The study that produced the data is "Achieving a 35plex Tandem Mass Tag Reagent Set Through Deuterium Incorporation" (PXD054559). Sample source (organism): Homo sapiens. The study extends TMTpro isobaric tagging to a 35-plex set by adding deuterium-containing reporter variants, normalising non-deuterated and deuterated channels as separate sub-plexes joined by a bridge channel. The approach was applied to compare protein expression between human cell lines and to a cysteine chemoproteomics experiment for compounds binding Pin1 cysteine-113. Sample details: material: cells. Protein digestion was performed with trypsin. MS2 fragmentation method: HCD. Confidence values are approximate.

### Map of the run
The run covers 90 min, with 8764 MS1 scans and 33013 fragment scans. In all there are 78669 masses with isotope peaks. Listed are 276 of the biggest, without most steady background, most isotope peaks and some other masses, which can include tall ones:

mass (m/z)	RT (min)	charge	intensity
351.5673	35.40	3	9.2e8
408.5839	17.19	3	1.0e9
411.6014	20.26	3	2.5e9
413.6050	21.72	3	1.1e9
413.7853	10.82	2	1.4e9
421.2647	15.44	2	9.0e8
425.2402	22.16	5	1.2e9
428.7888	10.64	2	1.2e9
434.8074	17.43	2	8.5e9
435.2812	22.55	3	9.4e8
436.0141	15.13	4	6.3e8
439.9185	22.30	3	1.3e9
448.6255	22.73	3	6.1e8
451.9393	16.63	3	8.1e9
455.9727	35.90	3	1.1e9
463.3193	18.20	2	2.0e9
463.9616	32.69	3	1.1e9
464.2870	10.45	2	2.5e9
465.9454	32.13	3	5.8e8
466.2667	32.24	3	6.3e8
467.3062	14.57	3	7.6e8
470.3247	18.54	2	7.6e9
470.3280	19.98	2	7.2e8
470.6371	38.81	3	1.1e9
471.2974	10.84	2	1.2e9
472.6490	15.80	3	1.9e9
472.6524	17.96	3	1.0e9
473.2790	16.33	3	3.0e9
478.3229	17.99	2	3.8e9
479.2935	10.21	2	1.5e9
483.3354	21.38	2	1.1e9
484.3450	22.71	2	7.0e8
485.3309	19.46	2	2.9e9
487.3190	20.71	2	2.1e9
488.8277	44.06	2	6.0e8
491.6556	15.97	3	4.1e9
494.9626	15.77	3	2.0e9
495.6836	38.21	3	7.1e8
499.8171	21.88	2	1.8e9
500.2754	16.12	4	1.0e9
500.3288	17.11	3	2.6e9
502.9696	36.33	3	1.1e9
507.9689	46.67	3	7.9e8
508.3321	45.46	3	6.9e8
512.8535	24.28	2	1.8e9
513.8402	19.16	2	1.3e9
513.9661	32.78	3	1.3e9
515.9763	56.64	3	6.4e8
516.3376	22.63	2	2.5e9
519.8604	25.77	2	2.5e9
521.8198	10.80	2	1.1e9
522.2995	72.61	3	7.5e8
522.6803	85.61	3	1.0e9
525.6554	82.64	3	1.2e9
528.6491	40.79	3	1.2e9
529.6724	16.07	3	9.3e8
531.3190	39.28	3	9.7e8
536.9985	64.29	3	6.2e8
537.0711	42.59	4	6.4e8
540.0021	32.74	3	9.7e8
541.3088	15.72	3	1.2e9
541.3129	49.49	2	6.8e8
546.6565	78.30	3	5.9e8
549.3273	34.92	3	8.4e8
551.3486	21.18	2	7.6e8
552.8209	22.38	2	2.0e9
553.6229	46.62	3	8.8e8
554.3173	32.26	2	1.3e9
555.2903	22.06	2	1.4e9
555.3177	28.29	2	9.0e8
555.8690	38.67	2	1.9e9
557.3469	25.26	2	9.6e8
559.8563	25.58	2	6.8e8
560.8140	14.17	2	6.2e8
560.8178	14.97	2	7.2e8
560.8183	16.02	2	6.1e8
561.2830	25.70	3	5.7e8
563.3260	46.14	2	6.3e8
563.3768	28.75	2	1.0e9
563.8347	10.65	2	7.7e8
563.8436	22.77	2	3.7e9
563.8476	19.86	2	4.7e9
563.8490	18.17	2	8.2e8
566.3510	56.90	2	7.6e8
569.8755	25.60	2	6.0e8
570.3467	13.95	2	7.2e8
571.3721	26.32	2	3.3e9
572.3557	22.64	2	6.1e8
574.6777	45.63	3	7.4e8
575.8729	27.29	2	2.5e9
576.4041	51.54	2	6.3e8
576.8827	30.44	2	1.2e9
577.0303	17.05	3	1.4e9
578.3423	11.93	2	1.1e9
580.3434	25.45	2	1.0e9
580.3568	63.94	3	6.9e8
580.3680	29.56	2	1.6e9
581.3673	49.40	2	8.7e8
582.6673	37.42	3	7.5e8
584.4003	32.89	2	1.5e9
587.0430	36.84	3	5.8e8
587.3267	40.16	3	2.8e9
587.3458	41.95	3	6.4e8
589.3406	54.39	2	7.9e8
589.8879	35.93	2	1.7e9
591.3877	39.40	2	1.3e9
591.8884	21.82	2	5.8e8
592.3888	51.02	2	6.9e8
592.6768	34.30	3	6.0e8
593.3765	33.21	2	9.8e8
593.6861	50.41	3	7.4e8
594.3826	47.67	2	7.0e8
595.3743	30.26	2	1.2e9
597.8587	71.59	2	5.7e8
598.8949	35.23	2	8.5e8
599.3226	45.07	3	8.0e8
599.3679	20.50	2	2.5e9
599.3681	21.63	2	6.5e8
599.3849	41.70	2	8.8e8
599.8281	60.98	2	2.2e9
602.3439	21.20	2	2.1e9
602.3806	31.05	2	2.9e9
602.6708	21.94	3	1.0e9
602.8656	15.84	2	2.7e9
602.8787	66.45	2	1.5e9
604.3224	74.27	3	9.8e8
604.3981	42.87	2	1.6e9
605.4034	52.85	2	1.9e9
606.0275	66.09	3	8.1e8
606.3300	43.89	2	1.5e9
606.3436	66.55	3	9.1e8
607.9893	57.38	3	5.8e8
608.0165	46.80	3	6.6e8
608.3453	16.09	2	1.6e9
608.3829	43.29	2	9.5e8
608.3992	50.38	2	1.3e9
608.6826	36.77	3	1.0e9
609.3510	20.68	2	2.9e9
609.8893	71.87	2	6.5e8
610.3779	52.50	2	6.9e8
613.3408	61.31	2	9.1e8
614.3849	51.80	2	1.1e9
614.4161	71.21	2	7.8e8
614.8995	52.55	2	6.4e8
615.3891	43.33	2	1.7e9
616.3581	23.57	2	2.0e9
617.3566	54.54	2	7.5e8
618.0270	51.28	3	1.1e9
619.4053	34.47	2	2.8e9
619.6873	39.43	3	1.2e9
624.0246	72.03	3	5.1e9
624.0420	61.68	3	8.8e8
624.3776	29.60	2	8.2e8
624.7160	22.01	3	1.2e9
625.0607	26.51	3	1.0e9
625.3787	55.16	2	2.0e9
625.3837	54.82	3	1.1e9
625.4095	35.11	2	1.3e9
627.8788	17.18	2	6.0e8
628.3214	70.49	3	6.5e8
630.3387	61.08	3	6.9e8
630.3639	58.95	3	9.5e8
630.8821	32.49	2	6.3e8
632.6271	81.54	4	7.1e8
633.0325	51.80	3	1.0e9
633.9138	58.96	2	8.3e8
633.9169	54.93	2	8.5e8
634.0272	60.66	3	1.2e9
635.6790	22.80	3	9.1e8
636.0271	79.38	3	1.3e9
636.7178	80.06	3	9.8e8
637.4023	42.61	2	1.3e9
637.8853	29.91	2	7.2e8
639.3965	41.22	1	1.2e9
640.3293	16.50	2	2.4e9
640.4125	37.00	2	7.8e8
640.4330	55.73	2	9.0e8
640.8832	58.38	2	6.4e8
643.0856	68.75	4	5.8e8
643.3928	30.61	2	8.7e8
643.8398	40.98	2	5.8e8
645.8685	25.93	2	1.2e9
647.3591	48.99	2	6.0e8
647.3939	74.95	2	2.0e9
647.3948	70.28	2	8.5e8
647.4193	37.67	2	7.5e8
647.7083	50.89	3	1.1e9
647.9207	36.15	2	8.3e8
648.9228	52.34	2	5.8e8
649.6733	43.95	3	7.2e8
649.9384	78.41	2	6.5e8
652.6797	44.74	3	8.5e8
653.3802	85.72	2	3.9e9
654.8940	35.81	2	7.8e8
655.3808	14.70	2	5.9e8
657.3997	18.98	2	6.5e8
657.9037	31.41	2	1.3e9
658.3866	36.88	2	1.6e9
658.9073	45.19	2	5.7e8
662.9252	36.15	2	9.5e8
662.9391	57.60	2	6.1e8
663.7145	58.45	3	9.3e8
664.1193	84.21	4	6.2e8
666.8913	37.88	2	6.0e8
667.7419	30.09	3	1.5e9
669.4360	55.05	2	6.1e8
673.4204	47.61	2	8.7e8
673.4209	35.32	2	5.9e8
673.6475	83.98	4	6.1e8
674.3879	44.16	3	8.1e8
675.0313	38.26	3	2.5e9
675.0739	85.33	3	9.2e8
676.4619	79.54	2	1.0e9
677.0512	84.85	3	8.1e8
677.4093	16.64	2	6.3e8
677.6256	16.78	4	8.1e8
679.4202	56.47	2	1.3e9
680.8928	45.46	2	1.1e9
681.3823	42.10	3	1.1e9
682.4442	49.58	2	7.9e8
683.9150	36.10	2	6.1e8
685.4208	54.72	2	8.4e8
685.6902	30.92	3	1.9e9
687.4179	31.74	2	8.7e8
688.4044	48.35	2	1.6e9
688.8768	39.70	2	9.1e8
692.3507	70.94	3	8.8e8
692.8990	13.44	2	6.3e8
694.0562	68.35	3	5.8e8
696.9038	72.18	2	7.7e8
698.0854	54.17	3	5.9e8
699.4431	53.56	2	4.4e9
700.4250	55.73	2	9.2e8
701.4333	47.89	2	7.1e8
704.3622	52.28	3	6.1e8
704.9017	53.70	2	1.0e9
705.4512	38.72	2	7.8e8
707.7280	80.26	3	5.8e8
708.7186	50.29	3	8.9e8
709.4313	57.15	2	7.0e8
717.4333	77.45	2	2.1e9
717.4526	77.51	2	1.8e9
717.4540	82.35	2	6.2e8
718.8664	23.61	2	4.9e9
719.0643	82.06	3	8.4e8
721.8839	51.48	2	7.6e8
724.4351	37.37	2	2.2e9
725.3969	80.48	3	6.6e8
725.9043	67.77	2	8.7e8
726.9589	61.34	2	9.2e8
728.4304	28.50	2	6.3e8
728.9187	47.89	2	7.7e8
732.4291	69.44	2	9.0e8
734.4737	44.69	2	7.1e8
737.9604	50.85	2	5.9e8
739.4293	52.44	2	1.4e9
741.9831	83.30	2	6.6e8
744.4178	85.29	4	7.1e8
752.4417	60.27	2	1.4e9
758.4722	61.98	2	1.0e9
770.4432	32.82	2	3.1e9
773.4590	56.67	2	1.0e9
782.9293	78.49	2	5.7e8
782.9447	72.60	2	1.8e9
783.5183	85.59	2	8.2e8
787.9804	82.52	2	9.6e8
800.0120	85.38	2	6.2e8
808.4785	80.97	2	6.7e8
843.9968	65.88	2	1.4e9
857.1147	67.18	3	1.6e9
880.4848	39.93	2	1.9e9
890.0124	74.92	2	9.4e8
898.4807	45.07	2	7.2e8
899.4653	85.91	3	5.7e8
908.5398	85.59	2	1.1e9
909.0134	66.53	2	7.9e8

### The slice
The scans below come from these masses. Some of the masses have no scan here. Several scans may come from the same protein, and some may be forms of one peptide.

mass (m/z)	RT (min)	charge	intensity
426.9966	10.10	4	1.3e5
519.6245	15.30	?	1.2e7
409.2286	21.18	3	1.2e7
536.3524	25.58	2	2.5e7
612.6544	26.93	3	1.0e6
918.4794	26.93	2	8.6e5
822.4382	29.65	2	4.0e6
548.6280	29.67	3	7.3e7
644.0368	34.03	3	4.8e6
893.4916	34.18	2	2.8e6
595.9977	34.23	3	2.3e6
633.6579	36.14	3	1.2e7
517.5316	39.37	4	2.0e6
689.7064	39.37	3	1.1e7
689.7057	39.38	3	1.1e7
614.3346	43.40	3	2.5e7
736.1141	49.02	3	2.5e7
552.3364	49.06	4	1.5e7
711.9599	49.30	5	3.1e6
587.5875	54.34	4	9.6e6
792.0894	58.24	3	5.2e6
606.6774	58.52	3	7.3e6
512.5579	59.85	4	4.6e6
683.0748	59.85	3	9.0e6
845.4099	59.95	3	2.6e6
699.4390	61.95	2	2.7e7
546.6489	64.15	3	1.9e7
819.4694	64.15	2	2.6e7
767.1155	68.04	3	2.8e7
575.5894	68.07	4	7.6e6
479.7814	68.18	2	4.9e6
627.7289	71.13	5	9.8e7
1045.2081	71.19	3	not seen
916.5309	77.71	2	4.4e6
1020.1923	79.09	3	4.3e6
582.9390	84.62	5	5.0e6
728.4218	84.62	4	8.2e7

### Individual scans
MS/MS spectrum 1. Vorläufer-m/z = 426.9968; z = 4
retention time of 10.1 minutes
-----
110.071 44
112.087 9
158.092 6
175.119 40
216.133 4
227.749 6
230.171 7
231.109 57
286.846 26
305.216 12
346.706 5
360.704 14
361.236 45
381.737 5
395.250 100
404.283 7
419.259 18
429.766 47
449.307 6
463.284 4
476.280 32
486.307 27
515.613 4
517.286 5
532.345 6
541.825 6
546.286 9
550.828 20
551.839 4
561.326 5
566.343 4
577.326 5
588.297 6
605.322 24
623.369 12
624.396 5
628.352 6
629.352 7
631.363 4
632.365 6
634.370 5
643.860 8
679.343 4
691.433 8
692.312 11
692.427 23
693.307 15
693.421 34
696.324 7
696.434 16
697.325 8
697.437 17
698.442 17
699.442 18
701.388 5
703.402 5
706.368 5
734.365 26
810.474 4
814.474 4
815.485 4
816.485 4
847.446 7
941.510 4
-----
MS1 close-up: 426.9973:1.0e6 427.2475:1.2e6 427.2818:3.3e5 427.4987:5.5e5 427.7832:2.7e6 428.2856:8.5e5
Candidate sequences:
1. (+304.21)-NGEELHGGK(+304.21)R (99%)
Protein: Vacuolar protein sorting-associated protein 35 (VPS35, Q96QK1)
Interpreted peaks:
y1	175.119
y4++	361.236
y5++	429.766
y5+++	286.846
y6++	486.307
y7++	550.828
y9++	643.860
b1	419.259
b2	476.280
b3	605.322
b4	734.365
b5	847.446
y1-NH3	158.092
y7-H2O++	541.825
b3-NH3	588.297
a3	577.326
a4	706.368
Imm-H	110.071
Imm-R-NH3	112.087
whole tag	305.216

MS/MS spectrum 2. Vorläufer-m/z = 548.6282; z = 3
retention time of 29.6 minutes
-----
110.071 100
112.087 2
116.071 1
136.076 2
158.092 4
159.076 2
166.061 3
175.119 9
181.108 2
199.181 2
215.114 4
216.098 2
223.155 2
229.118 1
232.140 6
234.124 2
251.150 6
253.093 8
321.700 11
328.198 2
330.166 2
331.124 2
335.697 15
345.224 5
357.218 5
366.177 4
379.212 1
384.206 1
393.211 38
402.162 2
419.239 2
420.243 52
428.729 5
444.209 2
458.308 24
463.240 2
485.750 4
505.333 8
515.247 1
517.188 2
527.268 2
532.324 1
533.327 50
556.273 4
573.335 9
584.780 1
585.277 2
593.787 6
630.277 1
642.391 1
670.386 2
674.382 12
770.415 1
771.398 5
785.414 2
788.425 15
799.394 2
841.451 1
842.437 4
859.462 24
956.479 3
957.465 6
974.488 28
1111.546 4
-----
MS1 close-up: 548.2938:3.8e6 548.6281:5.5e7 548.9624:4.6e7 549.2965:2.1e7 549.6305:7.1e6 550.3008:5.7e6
Candidate sequences:
1. (+304.21)-DLHDANTDLIGR (99%)
Protein: Monocarboxylate transporter 1 (SLC16A1, P53985)
Interpreted peaks:
y1	175.119
y2	232.140
y3	345.224
y4	458.308
y5	573.335
y6	674.382
y7	788.425
y8	859.462
y9	974.488
y10	1111.546
y10++	556.273
b1	420.243
b2	533.327
b3	670.386
b3++	335.697
b4	785.414
b4++	393.211
b5++	428.729
b6++	485.750
b8++	593.787
y1-NH3	158.092
y2-NH3	215.114
y3-NH3	328.198
y7-H2O	770.415
y7-NH3	771.398
y8-H2O	841.451
y8-NH3	842.437
y9-H2O	956.479
y9-NH3	957.465
b4-H2O++	384.206
b7-H2O++	527.268
b8-H2O++	584.780
b8-NH3++	585.277
a2	505.333
a3	642.391
int NT	216.098
int LH-CO	223.155
int DL	229.118
int LH	251.150
int HD	253.093
int TDL	330.166
int NTD	331.124
int LHD	366.177
int DANT	402.162
int NTDL	444.209
Imm-H	110.071
Imm-R-NH3	112.087

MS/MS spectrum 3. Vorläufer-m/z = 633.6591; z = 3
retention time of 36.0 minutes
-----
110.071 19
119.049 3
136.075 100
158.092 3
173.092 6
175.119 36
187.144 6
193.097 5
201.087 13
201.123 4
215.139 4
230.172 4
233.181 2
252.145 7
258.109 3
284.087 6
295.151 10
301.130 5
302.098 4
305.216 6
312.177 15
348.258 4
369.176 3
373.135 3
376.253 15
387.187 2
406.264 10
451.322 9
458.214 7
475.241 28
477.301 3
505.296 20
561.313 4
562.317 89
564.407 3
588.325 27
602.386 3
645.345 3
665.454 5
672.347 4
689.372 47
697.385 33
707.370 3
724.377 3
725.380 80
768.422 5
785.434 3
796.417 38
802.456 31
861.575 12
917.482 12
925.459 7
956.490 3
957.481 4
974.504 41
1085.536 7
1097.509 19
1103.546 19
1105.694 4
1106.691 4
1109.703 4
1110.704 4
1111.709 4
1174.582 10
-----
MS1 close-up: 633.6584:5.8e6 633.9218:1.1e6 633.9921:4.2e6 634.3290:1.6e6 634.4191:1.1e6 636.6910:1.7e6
Candidate sequences:
1. (+304.21)-AEGYAEGDLTLYHR (99%)
Protein: pre-rRNA 2'-O-ribose RNA methyltransferase FTSJ3 (FTSJ3, Q8IY81)
Interpreted peaks:
y1	175.119
y2	312.177
y3	475.241
y4	588.325
y5	689.372
y6	802.456
y7	917.482
y8	974.504
y9	1103.546
y10	1174.582
b1	376.253
b2	505.296
b3	562.317
b4	725.380
b5	796.417
b6	925.459
b8	1097.509
y1-NH3	158.092
y2-NH3	295.151
y3-NH3	458.214
y5-NH3	672.347
y6-NH3	785.434
y8-H2O	956.490
y8-NH3	957.481
y9-H2O	1085.536
b4-H2O	707.370
a1	348.258
a2	477.301
a4	697.385
a5	768.422
int AE-CO	173.092
int LT-CO	187.144
int AE	201.087
int LT	215.139
int AEG	258.109
int EGD-H2O	284.087
int YH	301.130
int EGD	302.098
int AEGD	373.135
int GDLT	387.187
Imm-H	110.071
Imm-Y	136.075
whole tag	305.216

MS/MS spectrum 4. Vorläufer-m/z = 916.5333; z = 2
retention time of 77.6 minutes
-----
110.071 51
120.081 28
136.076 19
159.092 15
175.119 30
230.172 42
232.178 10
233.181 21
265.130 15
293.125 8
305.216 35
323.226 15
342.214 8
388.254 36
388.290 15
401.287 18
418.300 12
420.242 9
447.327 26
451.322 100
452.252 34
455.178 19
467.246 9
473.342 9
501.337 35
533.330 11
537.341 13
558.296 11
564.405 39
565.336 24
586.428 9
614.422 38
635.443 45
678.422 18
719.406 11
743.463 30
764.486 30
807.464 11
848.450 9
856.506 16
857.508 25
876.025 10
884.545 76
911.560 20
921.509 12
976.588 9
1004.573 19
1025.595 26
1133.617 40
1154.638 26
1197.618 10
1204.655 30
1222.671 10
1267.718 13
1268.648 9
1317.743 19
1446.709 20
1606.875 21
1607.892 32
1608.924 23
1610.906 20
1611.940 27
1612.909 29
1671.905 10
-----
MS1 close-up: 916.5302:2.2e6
Candidate sequences:
1. (+304.21)-M(+15.99)IIENFEALK(+304.21) (99%)
Protein: RNA-binding protein 26 (RBM26, Q5T8P6)
Interpreted peaks:
y1	451.322
y2	564.405
y3	635.443
y4	764.486
y5	911.560
y6	1025.595
y7	1154.638
y8	1267.718
b1	452.252
b2	565.336
b3	678.422
b4	807.464
b5	921.509
b7	1197.618
b8	1268.648
b2-CH4SO	501.337
b3-CH4SO	614.422
b4-CH4SO	743.463
b5-CH4SO	857.508
b6-CH4SO	1004.573
b7-CH4SO	1133.617
b8-CH4SO	1204.655
b9-CH4SO	1317.743
a2	537.341
Imm-F	120.081
whole tag	305.216

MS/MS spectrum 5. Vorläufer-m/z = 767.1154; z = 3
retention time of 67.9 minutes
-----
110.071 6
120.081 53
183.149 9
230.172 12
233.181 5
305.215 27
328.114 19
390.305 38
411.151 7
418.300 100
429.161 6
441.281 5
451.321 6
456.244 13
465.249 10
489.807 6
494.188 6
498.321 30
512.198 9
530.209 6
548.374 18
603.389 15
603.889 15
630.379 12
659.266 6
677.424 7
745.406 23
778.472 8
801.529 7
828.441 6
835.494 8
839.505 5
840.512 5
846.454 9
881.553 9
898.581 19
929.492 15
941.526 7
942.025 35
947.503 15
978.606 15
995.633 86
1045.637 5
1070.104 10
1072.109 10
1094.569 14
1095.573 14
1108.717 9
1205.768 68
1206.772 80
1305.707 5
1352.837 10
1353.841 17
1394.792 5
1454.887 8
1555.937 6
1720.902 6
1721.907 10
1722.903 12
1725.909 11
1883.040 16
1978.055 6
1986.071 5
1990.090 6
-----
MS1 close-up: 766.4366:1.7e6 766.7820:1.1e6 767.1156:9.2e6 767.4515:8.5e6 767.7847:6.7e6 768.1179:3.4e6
Candidate sequences:
1. (+304.21)-LPDDTTFPLPPPRPK(+304.21) (99%)
Protein: ADP-ribosylation factor-binding protein GGA1 (GGA1, Q9UJY5)
Interpreted peaks:
y1	451.321
y2	548.374
y4	801.529
y5	898.581
y6	995.633
y6++	498.321
y7	1108.717
y8	1205.768
y8++	603.389
y9	1352.837
y14++	941.526
b1	418.300
b3	630.379
b4	745.406
b5	846.454
b6	947.503
b7	1094.569
y5-NH3	881.553
y5-NH3++	441.281
y6-NH3	978.606
y6-NH3++	489.807
b5-H2O	828.441
b6-H2O	929.492
a1	390.305
int PDD	328.114
int PDDT	429.161
int PDDTT	530.209
Imm-F	120.081
whole tag	305.215
y8++ isotope	603.889
b7 isotope	1095.573
y8 isotope	1206.772

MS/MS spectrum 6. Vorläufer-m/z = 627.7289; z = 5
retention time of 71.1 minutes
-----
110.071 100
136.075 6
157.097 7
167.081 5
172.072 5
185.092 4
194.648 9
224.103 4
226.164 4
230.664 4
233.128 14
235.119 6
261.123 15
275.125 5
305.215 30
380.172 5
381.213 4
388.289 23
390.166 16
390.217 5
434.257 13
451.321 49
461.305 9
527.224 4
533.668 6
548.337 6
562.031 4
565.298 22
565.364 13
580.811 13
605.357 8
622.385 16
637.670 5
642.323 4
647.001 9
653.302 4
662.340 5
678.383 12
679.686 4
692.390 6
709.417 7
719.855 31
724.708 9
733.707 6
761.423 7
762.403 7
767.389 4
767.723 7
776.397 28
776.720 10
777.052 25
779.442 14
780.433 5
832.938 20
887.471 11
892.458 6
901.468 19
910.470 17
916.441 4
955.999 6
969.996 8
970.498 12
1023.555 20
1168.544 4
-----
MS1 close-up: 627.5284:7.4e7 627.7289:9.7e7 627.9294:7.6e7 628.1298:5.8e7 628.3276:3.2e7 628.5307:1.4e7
Candidate sequences:
1. (+304.21)-EMITMLHYDLLHHPYEPSGNK(+304.21) picked at isotope +1 (99%)
Protein: Cell division cycle 5-like protein (CDC5L, Q99459)
Interpreted peaks:
y1	451.321
y1++	226.164
y2	565.364
y3	622.385
y4	709.417
b1	434.257
b2	565.298
b3	678.383
b5	910.470
b6	1023.555
b7++	580.811
b8++	662.340
b9++	719.855
b10++	776.397
b11++	832.938
b12++	901.468
b13++	969.996
b13+++	647.001
b15+++	733.707
b16+++	776.720
y2-NH3	548.337
y3-NH3	605.357
y4-NH3	692.390
b4-H2O	761.423
b5-H2O	892.458
b10-H2O++	767.389
int PS-CO	157.097
int PS-H2O	167.081
int GN	172.072
int PS	185.092
int PY-CO	233.128
int HP	235.119
int PY	261.123
int HH	275.125
int PYE	390.166
int HPYE	527.224
Imm-H	110.071
Imm-Y	136.075
whole tag	305.215
b16+++ isotope	777.052
b13++ isotope	970.498

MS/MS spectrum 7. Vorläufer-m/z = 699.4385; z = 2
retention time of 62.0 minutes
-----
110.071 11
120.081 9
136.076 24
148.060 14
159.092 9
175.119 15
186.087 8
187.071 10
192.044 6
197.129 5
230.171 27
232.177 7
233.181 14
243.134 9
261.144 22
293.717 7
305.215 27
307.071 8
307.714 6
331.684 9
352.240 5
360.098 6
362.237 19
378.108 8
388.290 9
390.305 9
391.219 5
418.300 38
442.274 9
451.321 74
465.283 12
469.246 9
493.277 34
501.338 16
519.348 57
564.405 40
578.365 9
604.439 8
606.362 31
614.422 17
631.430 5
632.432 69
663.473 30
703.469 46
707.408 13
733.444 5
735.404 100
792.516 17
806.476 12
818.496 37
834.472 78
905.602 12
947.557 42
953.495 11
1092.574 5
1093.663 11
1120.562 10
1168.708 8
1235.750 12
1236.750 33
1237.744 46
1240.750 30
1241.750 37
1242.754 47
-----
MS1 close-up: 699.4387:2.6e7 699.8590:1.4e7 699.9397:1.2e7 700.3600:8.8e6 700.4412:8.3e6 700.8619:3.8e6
Candidate sequences:
1. (+304.21)-GMLEVIK(+304.21) (99%)
Protein: N-acylneuraminate-9-phosphatase (NANP, Q8TBE9)
Interpreted peaks:
y1	451.321
y2	564.405
y3	663.473
y4	792.516
y5	905.602
b1	362.237
b2	493.277
b3	606.362
b4	735.404
b5	834.472
b6	947.557
a2	465.283
a3	578.365
a4	707.408
a5	806.476
whole tag	305.215

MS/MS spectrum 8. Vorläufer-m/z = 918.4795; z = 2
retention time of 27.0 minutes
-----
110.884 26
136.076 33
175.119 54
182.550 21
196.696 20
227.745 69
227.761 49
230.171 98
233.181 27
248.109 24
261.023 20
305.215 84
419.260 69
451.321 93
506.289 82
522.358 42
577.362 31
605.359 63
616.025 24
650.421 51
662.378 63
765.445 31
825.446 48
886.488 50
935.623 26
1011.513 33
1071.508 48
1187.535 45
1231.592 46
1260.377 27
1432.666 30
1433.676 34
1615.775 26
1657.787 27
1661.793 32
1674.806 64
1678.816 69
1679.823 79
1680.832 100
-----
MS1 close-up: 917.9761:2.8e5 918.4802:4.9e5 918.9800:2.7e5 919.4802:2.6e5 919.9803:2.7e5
Candidate sequences:
1. (+304.21)-NSVGYMDDQAK(+304.21) (99%)
Protein: Collagen alpha-2(V) chain (COL5A2, P05997)
Interpreted peaks:
y1	451.321
y2	522.358
y3	650.421
y4	765.445
y6	1011.513
y8	1231.592
b1	419.260
b2	506.289
b3	605.359
b4	662.378
b5	825.446
b7	1071.508
a3	577.362
Imm-Y	136.076
whole tag	305.215

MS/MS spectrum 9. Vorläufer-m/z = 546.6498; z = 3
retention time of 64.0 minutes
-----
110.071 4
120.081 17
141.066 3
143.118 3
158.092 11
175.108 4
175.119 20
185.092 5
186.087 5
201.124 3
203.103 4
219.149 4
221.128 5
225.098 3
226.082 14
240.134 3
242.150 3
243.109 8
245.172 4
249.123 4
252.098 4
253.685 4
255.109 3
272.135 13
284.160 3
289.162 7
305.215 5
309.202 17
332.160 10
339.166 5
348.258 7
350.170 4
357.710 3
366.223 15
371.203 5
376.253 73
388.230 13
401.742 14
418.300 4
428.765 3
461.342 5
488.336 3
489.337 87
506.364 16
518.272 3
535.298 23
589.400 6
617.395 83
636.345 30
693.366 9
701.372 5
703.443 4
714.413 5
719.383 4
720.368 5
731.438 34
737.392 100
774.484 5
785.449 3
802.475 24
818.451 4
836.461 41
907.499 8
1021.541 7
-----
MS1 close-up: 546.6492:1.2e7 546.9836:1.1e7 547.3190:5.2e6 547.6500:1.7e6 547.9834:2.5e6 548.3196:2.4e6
Candidate sequences:
1. (+304.21)-ALQNAVTTFVNR (99%)
Protein: Hepatocyte growth factor-regulated tyrosine kinase substrate (HGS, O14964)
Interpreted peaks:
y1	175.119
y2	289.162
y3	388.230
y4	535.298
y5	636.345
y6	737.392
y7	836.461
y8	907.499
y9	1021.541
b1	376.253
b2	489.337
b3	617.395
b4	731.438
b5	802.475
y1-NH3	158.092
y2-NH3	272.135
y3-NH3	371.203
y4-NH3	518.272
y6-H2O	719.383
y6-NH3	720.368
y7-H2O	818.451
b4-NH3	714.413
b5-NH3	785.449
a1	348.258
a2	461.342
a3	589.400
a4	703.443
a5	774.484
int TT-CO	175.108
int TT-H2O	185.092
int NA	186.087
int VT	201.124
int TT	203.103
int TF-CO	221.128
int LQ	242.150
int QN	243.109
int TF	249.123
int TTF-H2O	332.160
int TTF	350.170
Imm-F	120.081
whole tag	305.215

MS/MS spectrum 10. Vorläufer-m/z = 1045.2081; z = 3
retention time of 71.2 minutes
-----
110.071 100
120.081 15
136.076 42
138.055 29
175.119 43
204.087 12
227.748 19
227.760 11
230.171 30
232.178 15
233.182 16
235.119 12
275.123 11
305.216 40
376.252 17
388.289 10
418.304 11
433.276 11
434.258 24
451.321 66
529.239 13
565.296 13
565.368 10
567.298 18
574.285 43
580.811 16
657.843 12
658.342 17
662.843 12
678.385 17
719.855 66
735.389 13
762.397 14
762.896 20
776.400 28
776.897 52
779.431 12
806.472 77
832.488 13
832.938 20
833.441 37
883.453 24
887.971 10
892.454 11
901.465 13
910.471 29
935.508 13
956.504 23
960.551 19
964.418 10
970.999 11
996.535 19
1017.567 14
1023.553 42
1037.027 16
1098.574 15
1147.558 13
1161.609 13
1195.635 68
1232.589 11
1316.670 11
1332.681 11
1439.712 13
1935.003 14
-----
Candidate sequences:
1. (+304.21)-EMITMLHYDLLHHPYEPSGNK(+304.21) (99%)
Protein: Cell division cycle 5-like protein (CDC5L, Q99459)
Interpreted peaks:
y1	451.321
y2	565.368
y5	806.472
y6	935.508
y7	1098.574
y8	1195.635
y9	1332.681
y10++	735.389
b1	434.258
b2	565.296
b3	678.385
b4	779.431
b5	910.471
b6	1023.553
b7++	580.811
b9++	719.855
b10++	776.400
b11++	832.938
b12++	901.465
y9-H2O++	657.843
y9-NH3++	658.342
b5-H2O	892.454
int HP	235.119
int HH	275.123
int LHYD	529.239
Imm-H	110.071
Imm-Y	136.076
whole tag	305.216
b10++ isotope	776.897
b11++ isotope	833.441

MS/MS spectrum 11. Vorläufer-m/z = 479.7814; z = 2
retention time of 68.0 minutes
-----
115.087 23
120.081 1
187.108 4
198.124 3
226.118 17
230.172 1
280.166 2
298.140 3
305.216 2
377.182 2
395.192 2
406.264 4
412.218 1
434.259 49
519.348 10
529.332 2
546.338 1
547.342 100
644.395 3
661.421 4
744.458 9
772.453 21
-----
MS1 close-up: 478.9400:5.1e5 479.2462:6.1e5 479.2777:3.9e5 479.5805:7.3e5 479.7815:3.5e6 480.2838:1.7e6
Candidate sequences:
1. (+304.21)-LEPAGPA (85%)
2. something unlisted (15%)
Protein: Conserved oligomeric Golgi complex subunit 8 (COG8, Q96MW5)
Interpreted peaks:
y2	187.108
y5	412.218
b2	547.342
b3	644.395
b5	772.453
y3-H2O	226.118
b2-H2O	529.332
a2	519.348
a5	744.458
int EPA	298.140
whole tag	305.216

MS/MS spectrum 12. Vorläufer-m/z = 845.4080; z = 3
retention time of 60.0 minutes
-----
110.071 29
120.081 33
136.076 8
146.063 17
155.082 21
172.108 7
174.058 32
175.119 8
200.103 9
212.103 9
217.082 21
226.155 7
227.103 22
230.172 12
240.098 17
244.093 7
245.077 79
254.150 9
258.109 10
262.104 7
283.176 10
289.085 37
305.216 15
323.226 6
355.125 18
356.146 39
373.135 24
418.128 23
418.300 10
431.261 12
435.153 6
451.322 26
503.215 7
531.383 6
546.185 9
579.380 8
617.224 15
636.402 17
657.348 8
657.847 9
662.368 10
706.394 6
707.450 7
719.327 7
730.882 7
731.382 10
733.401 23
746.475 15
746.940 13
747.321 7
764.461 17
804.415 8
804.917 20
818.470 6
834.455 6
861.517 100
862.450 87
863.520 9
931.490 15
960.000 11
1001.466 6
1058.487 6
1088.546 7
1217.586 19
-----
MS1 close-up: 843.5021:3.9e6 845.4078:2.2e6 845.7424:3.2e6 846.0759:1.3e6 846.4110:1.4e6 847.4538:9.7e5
Candidate sequences:
1. (+42.01)-MDEQAGPGVFFSNNHPGAGGAK(+304.21) (99%)
Protein: Striatin (STRN, O43815)
Interpreted peaks:
y1	451.322
y3	579.380
y4	636.402
y6	764.461
y7	861.517
y7++	431.261
y11++	657.348
y12++	730.882
y13++	804.415
b1	174.058
b2	289.085
b3	418.128
b4	546.185
b5	617.224
a1	146.063
int GPG	212.103
int PGV	254.150
int DEQ-H2O	355.125
int DEQ	373.135
Imm-H	110.071
Imm-F	120.081
whole tag	305.216
y11++ isotope	657.847
y12++ isotope	731.382

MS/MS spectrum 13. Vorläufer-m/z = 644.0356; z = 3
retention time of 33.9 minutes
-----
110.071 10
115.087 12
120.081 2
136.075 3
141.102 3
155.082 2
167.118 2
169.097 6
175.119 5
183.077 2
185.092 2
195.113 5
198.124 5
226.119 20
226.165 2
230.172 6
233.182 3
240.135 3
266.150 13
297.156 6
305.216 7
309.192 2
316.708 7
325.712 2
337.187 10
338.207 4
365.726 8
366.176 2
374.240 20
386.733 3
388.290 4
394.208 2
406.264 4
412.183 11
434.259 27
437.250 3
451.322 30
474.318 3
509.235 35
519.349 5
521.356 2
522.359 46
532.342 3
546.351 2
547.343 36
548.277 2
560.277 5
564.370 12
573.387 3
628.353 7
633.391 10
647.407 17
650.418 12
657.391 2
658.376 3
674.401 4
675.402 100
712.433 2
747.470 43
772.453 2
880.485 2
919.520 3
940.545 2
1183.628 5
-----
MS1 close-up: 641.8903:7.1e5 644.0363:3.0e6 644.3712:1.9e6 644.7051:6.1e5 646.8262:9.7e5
Candidate sequences:
1. (+304.21)-ELQPPAAGDPQAK(+304.21) (99%)
Protein: TBC1 domain family member 9B (TBC1D9B, Q66K14)
Interpreted peaks:
y1	451.322
y1++	226.165
y2	522.359
y3	650.418
y3++	325.712
y4	747.470
y4++	374.240
y6	919.520
y10++	628.353
b1	434.259
b2	547.343
b3	675.402
b4	772.453
b6	940.545
b9	1183.628
y3-NH3	633.391
y4-NH3++	365.726
b3-H2O	657.391
b3-NH3	658.376
a1	406.264
a2	519.349
a3	647.407
int PA-CO	141.102
int PP-CO	167.118
int PA	169.097
int PP	195.113
int QP-CO	198.124
int QP	226.119
int PAA	240.135
int PPA	266.150
int PQA	297.156
int PPAA	337.187
int QPPA	394.208
int DPQA	412.183
int PPAAGD	509.235
whole tag	305.216

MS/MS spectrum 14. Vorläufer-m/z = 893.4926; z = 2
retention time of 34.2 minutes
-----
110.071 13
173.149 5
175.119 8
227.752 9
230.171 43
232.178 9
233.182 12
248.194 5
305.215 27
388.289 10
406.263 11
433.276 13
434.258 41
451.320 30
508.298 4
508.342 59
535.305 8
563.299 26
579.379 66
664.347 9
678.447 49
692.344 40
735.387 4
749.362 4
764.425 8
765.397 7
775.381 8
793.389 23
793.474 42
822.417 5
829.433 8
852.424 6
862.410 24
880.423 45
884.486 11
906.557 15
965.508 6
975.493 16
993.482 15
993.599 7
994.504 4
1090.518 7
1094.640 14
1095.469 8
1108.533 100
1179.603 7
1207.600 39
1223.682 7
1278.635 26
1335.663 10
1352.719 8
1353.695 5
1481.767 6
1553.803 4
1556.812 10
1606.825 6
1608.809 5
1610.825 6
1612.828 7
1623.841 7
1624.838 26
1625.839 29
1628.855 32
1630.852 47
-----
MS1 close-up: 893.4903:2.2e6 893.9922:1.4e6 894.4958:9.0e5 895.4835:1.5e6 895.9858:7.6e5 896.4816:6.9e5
Candidate sequences:
1. (+304.21)-EEETSIDVAGK(+304.21) (99%)
Protein: Monocarboxylate transporter 1 (SLC16A1, P53985)
Interpreted peaks:
y1	451.320
y2	508.342
y3	579.379
y4	678.447
y5	793.474
y6	906.557
y7	993.599
y8	1094.640
y9	1223.682
y10	1352.719
b1	434.258
b2	563.299
b3	692.344
b4	793.389
b5	880.423
b7	1108.533
b8	1207.600
b9	1278.635
b10	1335.663
b4-H2O	775.381
b5-H2O	862.410
b6-H2O	975.493
b7-H2O	1090.518
a1	406.263
a2	535.305
a3	664.347
a4	765.397
a5	852.424
a8	1179.603
parent-H2O++	884.486
whole tag	305.215

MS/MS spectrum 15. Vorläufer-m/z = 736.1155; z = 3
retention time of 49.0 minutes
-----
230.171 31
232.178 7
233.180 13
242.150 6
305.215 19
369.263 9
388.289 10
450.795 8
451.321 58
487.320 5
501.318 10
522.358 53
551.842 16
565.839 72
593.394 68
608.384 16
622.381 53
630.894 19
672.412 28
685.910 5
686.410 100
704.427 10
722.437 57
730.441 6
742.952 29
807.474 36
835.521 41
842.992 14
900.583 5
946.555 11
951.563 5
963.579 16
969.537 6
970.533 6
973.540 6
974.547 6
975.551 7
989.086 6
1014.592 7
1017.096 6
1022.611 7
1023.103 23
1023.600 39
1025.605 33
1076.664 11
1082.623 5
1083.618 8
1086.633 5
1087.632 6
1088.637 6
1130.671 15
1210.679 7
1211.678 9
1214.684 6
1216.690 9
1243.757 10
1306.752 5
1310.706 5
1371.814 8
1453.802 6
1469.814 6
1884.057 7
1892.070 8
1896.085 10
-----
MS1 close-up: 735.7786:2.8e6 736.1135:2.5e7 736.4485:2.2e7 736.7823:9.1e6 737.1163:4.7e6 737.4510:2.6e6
Candidate sequences:
1. (+304.21)-K(+304.21)YTELQLEAAK(+304.21) (99%)
Protein: RNA-binding protein 26 (RBM26, Q5T8P6)
Interpreted peaks:
y1	451.321
y2	522.358
y3	593.394
y4	722.437
y5	835.521
y6	963.579
y7	1076.664
y9	1306.752
y10	1469.814
b1++	369.263
b2	900.583
b2++	450.795
b3++	501.318
b4	1130.671
b4++	565.839
b5	1243.757
b5++	622.381
b6	1371.814
b6++	686.410
b7++	742.952
b8++	807.474
b9++	842.992
y4-H2O	704.427
y6-NH3	946.555
parent-NH3+++	730.441
int LQ	242.150
whole tag	305.215

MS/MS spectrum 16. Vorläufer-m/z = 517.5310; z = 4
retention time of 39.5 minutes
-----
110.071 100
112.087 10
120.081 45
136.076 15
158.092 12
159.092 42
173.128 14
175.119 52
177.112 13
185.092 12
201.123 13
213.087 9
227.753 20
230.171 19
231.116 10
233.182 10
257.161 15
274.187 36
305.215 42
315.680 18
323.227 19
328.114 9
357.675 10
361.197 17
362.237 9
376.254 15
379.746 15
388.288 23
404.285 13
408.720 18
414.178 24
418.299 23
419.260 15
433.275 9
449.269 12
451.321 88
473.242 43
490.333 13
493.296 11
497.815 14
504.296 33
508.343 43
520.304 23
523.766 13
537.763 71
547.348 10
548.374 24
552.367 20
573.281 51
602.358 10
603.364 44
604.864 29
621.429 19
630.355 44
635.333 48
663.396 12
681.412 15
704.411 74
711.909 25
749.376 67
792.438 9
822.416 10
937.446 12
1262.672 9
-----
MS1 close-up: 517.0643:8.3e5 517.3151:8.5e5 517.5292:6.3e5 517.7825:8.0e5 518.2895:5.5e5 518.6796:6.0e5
Candidate sequences:
1. (+304.21)-TSHWEEAIQETK(+304.21) (99%)
Protein: N-acylneuraminate-9-phosphatase (NANP, Q8TBE9)
Interpreted peaks:
y1	451.321
y2	552.367
y3	681.412
b2	493.296
b3	630.355
b3++	315.680
b4++	408.720
b5++	473.242
b6++	537.763
b7++	573.281
y3-H2O	663.396
y4-NH3	792.438
y11-H2O++	822.416
b10-H2O++	749.376
a3	602.358
Imm-H	110.071
Imm-W	159.092
whole tag	305.215

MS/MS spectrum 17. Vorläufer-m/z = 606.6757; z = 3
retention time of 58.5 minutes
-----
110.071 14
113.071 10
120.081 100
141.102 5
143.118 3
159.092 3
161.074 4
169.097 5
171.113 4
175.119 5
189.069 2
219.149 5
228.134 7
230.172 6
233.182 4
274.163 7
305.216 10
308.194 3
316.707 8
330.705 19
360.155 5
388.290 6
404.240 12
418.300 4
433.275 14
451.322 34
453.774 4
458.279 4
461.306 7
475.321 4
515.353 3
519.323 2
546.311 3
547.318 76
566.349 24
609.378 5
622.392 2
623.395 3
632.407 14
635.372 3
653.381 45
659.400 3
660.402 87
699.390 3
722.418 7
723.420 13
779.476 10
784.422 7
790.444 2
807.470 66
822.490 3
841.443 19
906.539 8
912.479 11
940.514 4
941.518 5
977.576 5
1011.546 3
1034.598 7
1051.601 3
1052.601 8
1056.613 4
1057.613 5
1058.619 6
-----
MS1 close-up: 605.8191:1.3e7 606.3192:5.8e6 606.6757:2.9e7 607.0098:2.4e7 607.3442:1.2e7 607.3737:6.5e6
Candidate sequences:
1. (+304.21)-QNLFVAGMSDK(+304.21) (99%)
Protein: Pre-mRNA-processing factor 17 (CDC40, O60508)
Interpreted peaks:
y1	451.322
y2	566.349
y3	653.381
y4	784.422
y5	841.443
y6	912.479
y7	1011.546
b1	433.275
b2	547.318
b3	660.402
b4	807.470
b5	906.539
b6	977.576
b7	1034.598
y3-H2O	635.372
b4-NH3	790.444
a2	519.323
a3	632.407
a4	779.476
int VA-CO	143.118
int GM-CO	161.074
int VA	171.113
int GM	189.069
int NL	228.134
Imm-F	120.081
whole tag	305.216

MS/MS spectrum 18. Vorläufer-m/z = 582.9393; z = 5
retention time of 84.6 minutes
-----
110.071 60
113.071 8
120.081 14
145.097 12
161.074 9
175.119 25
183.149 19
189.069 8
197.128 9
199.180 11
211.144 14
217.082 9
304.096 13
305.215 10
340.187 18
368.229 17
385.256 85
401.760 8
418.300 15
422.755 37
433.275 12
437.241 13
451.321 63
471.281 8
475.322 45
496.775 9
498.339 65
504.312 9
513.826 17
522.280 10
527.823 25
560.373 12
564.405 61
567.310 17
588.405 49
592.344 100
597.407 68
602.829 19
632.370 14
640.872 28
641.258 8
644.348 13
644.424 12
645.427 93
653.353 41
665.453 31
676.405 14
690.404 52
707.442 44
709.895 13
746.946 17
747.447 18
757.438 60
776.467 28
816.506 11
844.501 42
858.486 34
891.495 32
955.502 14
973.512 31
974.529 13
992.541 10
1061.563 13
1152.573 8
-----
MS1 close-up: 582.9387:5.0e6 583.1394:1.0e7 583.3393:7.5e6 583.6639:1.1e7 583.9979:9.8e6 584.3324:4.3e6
Candidate sequences:
1. (+304.21)-ALAFHPIEPVLITASEDHTLK(+304.21) (99%)
Protein: Striatin (STRN, O43815)
Interpreted peaks:
y1	451.321
y2	564.405
y3	665.453
y4++	401.760
y7++	567.310
y8++	602.829
y9++	653.353
y10++	709.895
b3	560.373
b4	707.442
b5	844.501
b5++	422.755
b6++	471.281
b7++	527.823
b8++	592.344
b9++	640.872
b10++	690.404
b11++	746.946
y9-H2O++	644.348
y11-H2O++	757.438
a5	816.506
int PI-CO	183.149
int PV	197.128
int PI	211.144
int SE	217.082
int PIE	340.187
int PIEP	437.241
Imm-H	110.071
Imm-F	120.081
whole tag	305.215
b11++ isotope	747.447
Probable co-eluting peptide: (+304.21)-LGIGMDTC(+57.02)VIPLR (3+), giving y1 175.119, y3 385.256, b2 475.322, y4 498.339, b3 588.405, y5 597.407, b4 645.427, b5 776.467, y7 858.486, b6 891.495, y8 973.512, b7 992.541, b8 1152.573

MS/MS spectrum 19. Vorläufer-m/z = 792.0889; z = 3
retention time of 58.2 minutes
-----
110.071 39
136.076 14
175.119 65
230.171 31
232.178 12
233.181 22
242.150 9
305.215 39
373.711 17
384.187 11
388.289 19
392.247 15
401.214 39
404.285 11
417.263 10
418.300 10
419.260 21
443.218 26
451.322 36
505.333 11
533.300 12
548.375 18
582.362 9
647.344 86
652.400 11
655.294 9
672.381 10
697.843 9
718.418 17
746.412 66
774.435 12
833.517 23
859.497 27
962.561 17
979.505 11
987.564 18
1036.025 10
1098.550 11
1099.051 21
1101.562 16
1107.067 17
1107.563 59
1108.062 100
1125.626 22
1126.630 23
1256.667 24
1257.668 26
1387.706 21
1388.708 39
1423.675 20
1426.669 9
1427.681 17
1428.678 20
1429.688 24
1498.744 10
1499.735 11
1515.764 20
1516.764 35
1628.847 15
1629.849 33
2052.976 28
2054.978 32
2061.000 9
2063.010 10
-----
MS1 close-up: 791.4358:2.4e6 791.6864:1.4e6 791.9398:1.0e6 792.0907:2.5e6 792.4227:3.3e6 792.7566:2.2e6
Candidate sequences:
1. (+304.21)-NGGNVLQMMYEK(+304.21)PER (99%)
Protein: Deoxycytidine kinase (DCK, P27707)
Interpreted peaks:
y1	175.119
y3	401.214
y4	833.517
y4++	417.263
y5	962.561
y6	1125.626
y7	1256.667
y8	1387.706
y9	1515.764
y10	1628.847
b1	419.260
b3	533.300
b4	647.344
b5	746.412
b6	859.497
b7	987.564
y3-NH3	384.187
y9-NH3	1498.744
b8-NH3	1101.562
a5	718.418
Imm-Y	136.076
whole tag	305.215
y6 isotope	1126.630
y7 isotope	1257.668
y9-NH3 isotope	1499.735
y9 isotope	1516.764

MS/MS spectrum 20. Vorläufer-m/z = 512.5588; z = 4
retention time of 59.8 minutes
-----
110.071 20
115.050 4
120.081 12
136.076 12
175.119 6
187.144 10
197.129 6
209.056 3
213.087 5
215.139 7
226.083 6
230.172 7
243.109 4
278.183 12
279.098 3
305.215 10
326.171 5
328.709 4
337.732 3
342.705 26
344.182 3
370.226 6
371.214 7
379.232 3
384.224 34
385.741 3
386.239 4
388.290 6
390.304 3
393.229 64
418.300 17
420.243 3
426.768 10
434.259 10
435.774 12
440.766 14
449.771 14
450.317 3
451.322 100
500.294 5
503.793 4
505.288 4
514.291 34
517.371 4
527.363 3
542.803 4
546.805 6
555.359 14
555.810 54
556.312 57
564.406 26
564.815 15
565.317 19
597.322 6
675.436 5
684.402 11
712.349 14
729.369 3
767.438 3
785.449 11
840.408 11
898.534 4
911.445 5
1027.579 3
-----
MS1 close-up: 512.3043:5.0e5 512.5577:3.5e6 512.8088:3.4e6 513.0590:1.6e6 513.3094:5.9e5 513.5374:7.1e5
Candidate sequences:
1. (+304.21)-IHETIETINQLK(+304.21) (99%)
Protein: SWI/SNF-related matrix-associated actin-dependent regulator of chromatin subfamily D member 1 (SMARCD1, Q96GM5)
Interpreted peaks:
y1	451.322
y2	564.406
b1	418.300
b2	555.359
b2++	278.183
b3	684.402
b3++	342.705
b4	785.449
b4++	393.229
b5	898.534
b5++	449.771
b6	1027.579
b6++	514.291
b7++	564.815
y3-NH3	675.436
b4-H2O	767.438
b4-H2O++	384.224
b5-H2O++	440.766
b6-H2O++	505.288
b7-H2O++	555.810
a1	390.304
a2	527.363
int TI-CO	187.144
int TI-H2O	197.129
int TI	215.139
int NQ	243.109
int ETI-H2O	326.171
int ETI	344.182
Imm-H	110.071
whole tag	305.215
b7-H2O++ isotope	556.312
b7++ isotope	565.317

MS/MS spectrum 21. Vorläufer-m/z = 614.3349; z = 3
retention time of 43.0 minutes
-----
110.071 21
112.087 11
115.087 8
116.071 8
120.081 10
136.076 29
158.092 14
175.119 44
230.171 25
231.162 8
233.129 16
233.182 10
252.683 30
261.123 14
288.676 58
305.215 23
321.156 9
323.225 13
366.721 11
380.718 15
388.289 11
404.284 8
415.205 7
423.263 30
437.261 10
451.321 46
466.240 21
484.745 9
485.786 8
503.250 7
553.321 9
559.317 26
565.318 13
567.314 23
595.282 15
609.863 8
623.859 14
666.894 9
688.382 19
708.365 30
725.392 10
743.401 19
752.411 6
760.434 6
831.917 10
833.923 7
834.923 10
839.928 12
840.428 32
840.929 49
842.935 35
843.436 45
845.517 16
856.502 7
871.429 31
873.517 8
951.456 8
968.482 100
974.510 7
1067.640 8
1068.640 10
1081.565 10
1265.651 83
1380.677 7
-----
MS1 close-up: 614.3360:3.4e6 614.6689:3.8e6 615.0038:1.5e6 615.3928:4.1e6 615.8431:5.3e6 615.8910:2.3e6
Candidate sequences:
1. (+304.21)-RDPSLPYLEQYR (99%)
Protein: TBC1 domain family member 9B (TBC1D9B, Q66K14)
Interpreted peaks:
y1	175.119
y3	466.240
y4	595.282
y5	708.365
y6	871.429
y7	968.482
y7++	484.745
y8	1081.565
y10	1265.651
y11	1380.677
b1++	231.162
b2++	288.676
b4	760.434
b4++	380.718
b5	873.517
b5++	437.261
b6++	485.786
b7++	567.314
b8++	623.859
b9++	688.382
b10++	752.411
y1-NH3	158.092
y2-NH3	321.156
y7-NH3	951.456
b2-NH3	559.317
b4-NH3	743.401
a5	845.517
int PY-CO	233.129
int PY	261.123
int PYLE	503.250
Imm-R-NH3	112.087
Imm-Y	136.076
whole tag	305.215

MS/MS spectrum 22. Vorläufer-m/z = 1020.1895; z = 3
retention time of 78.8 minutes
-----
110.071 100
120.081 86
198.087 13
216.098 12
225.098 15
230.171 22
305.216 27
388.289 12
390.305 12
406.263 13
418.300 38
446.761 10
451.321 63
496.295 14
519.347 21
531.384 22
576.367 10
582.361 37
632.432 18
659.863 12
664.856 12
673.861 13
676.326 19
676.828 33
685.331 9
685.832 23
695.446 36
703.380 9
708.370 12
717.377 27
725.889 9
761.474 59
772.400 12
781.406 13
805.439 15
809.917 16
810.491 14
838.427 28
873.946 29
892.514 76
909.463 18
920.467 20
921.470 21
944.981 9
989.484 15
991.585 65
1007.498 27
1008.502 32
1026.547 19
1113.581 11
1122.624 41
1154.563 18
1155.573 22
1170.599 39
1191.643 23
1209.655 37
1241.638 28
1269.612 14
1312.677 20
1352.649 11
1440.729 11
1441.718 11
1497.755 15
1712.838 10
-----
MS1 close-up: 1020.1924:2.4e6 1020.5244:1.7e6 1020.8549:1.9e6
Candidate sequences:
1. (+304.21)-LLTEMVMSHSQGGAAAGSSEDLMK(+304.21) (99%)
Protein: ADP-ribosylation factor-binding protein GGA1 (GGA1, Q9UJY5)
Interpreted peaks:
y1	451.321
y2	582.361
y3	695.446
y6	1026.547
y7	1113.581
y8	1170.599
y9	1241.638
y10	1312.677
y12	1440.729
y13	1497.755
y15	1712.838
b1	418.300
b2	531.384
b3	632.432
b4	761.474
b5	892.514
b6	991.585
b7	1122.624
b8	1209.655
b9++	673.861
b10++	717.377
b11++	781.406
b12++	809.917
b13++	838.427
b14++	873.946
b15++	909.463
b16++	944.981
b8-H2O	1191.643
b9-H2O++	664.856
b10-H2O++	708.370
b11-H2O++	772.400
b18-NH3++	1008.502
a1	390.305
int SQ-H2O	198.087
int SQ	216.098
int SH	225.098
Imm-H	110.071
whole tag	305.216

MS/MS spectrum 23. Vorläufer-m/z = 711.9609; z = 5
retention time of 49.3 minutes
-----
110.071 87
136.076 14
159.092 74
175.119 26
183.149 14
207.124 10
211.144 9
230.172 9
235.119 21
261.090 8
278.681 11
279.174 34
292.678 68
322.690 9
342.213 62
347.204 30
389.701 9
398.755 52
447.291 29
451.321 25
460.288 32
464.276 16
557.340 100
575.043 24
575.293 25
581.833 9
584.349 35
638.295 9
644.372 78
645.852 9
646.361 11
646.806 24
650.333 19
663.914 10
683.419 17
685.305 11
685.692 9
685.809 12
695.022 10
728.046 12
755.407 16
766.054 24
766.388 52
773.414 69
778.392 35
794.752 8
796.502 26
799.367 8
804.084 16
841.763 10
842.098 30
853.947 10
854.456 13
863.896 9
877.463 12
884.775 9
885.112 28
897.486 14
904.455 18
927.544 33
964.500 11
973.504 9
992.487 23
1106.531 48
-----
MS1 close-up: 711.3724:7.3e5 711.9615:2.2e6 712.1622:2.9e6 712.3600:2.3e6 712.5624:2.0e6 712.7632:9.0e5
Candidate sequences:
1. (+304.21)-AAHVLMPHESTVEHTHVDINEMESPLATR (99%)
Protein: Cytosolic purine 5'-nucleotidase (NT5C2, P49902)
Interpreted peaks:
y1	175.119
y3	347.204
y4	460.288
y5	557.340
y5++	279.174
y6	644.372
y6++	322.690
y7	773.414
y8	904.455
b2	447.291
b3	584.349
b3++	292.678
b4	683.419
b4++	342.213
b5	796.502
b5++	398.755
b6	927.544
b6++	464.276
b9++	645.852
b13++	853.947
b18+++	766.054
b20+++	841.763
b21+++	884.775
y7-H2O	755.407
int PL-CO	183.149
int PH-CO	207.124
int PL	211.144
int PH	235.119
int EM	261.090
Imm-H	110.071
b18+++ isotope	766.388
b13++ isotope	854.456
b21+++ isotope	885.112

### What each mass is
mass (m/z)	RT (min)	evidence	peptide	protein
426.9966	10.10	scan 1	(+304.21)-NGEELHGGK(+304.21)R	VPS35
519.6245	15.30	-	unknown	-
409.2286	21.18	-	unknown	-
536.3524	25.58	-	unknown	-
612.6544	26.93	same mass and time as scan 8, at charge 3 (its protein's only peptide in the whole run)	(+304.21)-NSVGYMDDQAK(+304.21)	COL5A2 (rests on one peptide)
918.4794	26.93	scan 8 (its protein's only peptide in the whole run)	(+304.21)-NSVGYMDDQAK(+304.21)	COL5A2 (rests on one peptide)
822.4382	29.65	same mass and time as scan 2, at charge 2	(+304.21)-DLHDANTDLIGR	SLC16A1
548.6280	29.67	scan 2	(+304.21)-DLHDANTDLIGR	SLC16A1
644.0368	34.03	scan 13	(+304.21)-ELQPPAAGDPQAK(+304.21)	TBC1D9B
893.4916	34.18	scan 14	(+304.21)-EEETSIDVAGK(+304.21)	SLC16A1
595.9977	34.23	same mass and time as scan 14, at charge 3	(+304.21)-EEETSIDVAGK(+304.21)	SLC16A1
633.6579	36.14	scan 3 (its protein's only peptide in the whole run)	(+304.21)-AEGYAEGDLTLYHR	FTSJ3 (rests on one peptide)
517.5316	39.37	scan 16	(+304.21)-TSHWEEAIQETK(+304.21)	NANP
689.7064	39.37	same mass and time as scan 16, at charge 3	(+304.21)-TSHWEEAIQETK(+304.21)	NANP
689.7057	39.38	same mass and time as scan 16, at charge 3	(+304.21)-TSHWEEAIQETK(+304.21)	NANP
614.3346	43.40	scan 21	(+304.21)-RDPSLPYLEQYR	TBC1D9B
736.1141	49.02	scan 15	(+304.21)-K(+304.21)YTELQLEAAK(+304.21)	RBM26
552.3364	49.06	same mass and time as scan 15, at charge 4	(+304.21)-K(+304.21)YTELQLEAAK(+304.21)	RBM26
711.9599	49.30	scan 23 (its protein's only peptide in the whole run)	(+304.21)-AAHVLMPHESTVEHTHVDINEMESPLATR	NT5C2 (rests on one peptide)
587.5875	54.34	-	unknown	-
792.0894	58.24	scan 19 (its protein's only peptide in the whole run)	(+304.21)-NGGNVLQMMYEK(+304.21)PER	DCK (rests on one peptide)
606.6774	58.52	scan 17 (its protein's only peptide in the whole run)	(+304.21)-QNLFVAGMSDK(+304.21)	CDC40 (rests on one peptide)
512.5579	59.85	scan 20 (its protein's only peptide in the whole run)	(+304.21)-IHETIETINQLK(+304.21)	SMARCD1 (rests on one peptide)
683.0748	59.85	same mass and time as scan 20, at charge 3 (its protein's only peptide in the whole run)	(+304.21)-IHETIETINQLK(+304.21)	SMARCD1 (rests on one peptide)
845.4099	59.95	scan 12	(+42.01)-MDEQAGPGVFFSNNHPGAGGAK(+304.21)	STRN
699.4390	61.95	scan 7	(+304.21)-GMLEVIK(+304.21)	NANP
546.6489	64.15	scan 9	(+304.21)-ALQNAVTTFVNR	HGS
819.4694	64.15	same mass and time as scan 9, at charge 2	(+304.21)-ALQNAVTTFVNR	HGS
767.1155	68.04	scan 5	(+304.21)-LPDDTTFPLPPPRPK(+304.21)	GGA1
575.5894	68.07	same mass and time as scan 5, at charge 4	(+304.21)-LPDDTTFPLPPPRPK(+304.21)	GGA1
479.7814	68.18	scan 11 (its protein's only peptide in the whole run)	(+304.21)-LEPAGPA	COG8 (rests on one peptide)
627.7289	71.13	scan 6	(+304.21)-EMITMLHYDLLHHPYEPSGNK(+304.21) picked at isotope +1	CDC5L
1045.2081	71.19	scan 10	(+304.21)-EMITMLHYDLLHHPYEPSGNK(+304.21)	CDC5L
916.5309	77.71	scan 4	(+304.21)-M(+15.99)IIENFEALK(+304.21)	RBM26
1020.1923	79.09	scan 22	(+304.21)-LLTEMVMSHSQGGAAAGSSEDLMK(+304.21)	GGA1
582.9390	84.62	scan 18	(+304.21)-ALAFHPIEPVLITASEDHTLK(+304.21)	STRN
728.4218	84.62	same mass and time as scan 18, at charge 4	(+304.21)-ALAFHPIEPVLITASEDHTLK(+304.21)	STRN

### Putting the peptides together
- Scans 2 and 14: 2 peptides of Monocarboxylate transporter 1 (SLC16A1, P53985). These scans cover residues 225-236 and 463-473 of its 500 residues.
- Scans 4 and 15: 2 peptides of RNA-binding protein 26 (RBM26, Q5T8P6). These scans cover residues 5-14 and 837-847 of its 1007 residues.
- Scans 5 and 22: 2 peptides of ADP-ribosylation factor-binding protein GGA1 (GGA1, Q9UJY5). These scans cover residues 151-165 and 227-250 of its 639 residues.
- Scans 7 and 16: 2 peptides of N-acylneuraminate-9-phosphatase (NANP, Q8TBE9). These scans cover residues 27-33 and 73-84 of its 248 residues.
- Scans 12 and 18: 2 peptides of Striatin (STRN, O43815). These scans cover residues 1-22 and 468-488 of its 780 residues.
- Scans 13 and 21: 2 peptides of TBC1 domain family member 9B (TBC1D9B, Q66K14). These scans cover residues 847-858 and 1098-1110 of its 1250 residues.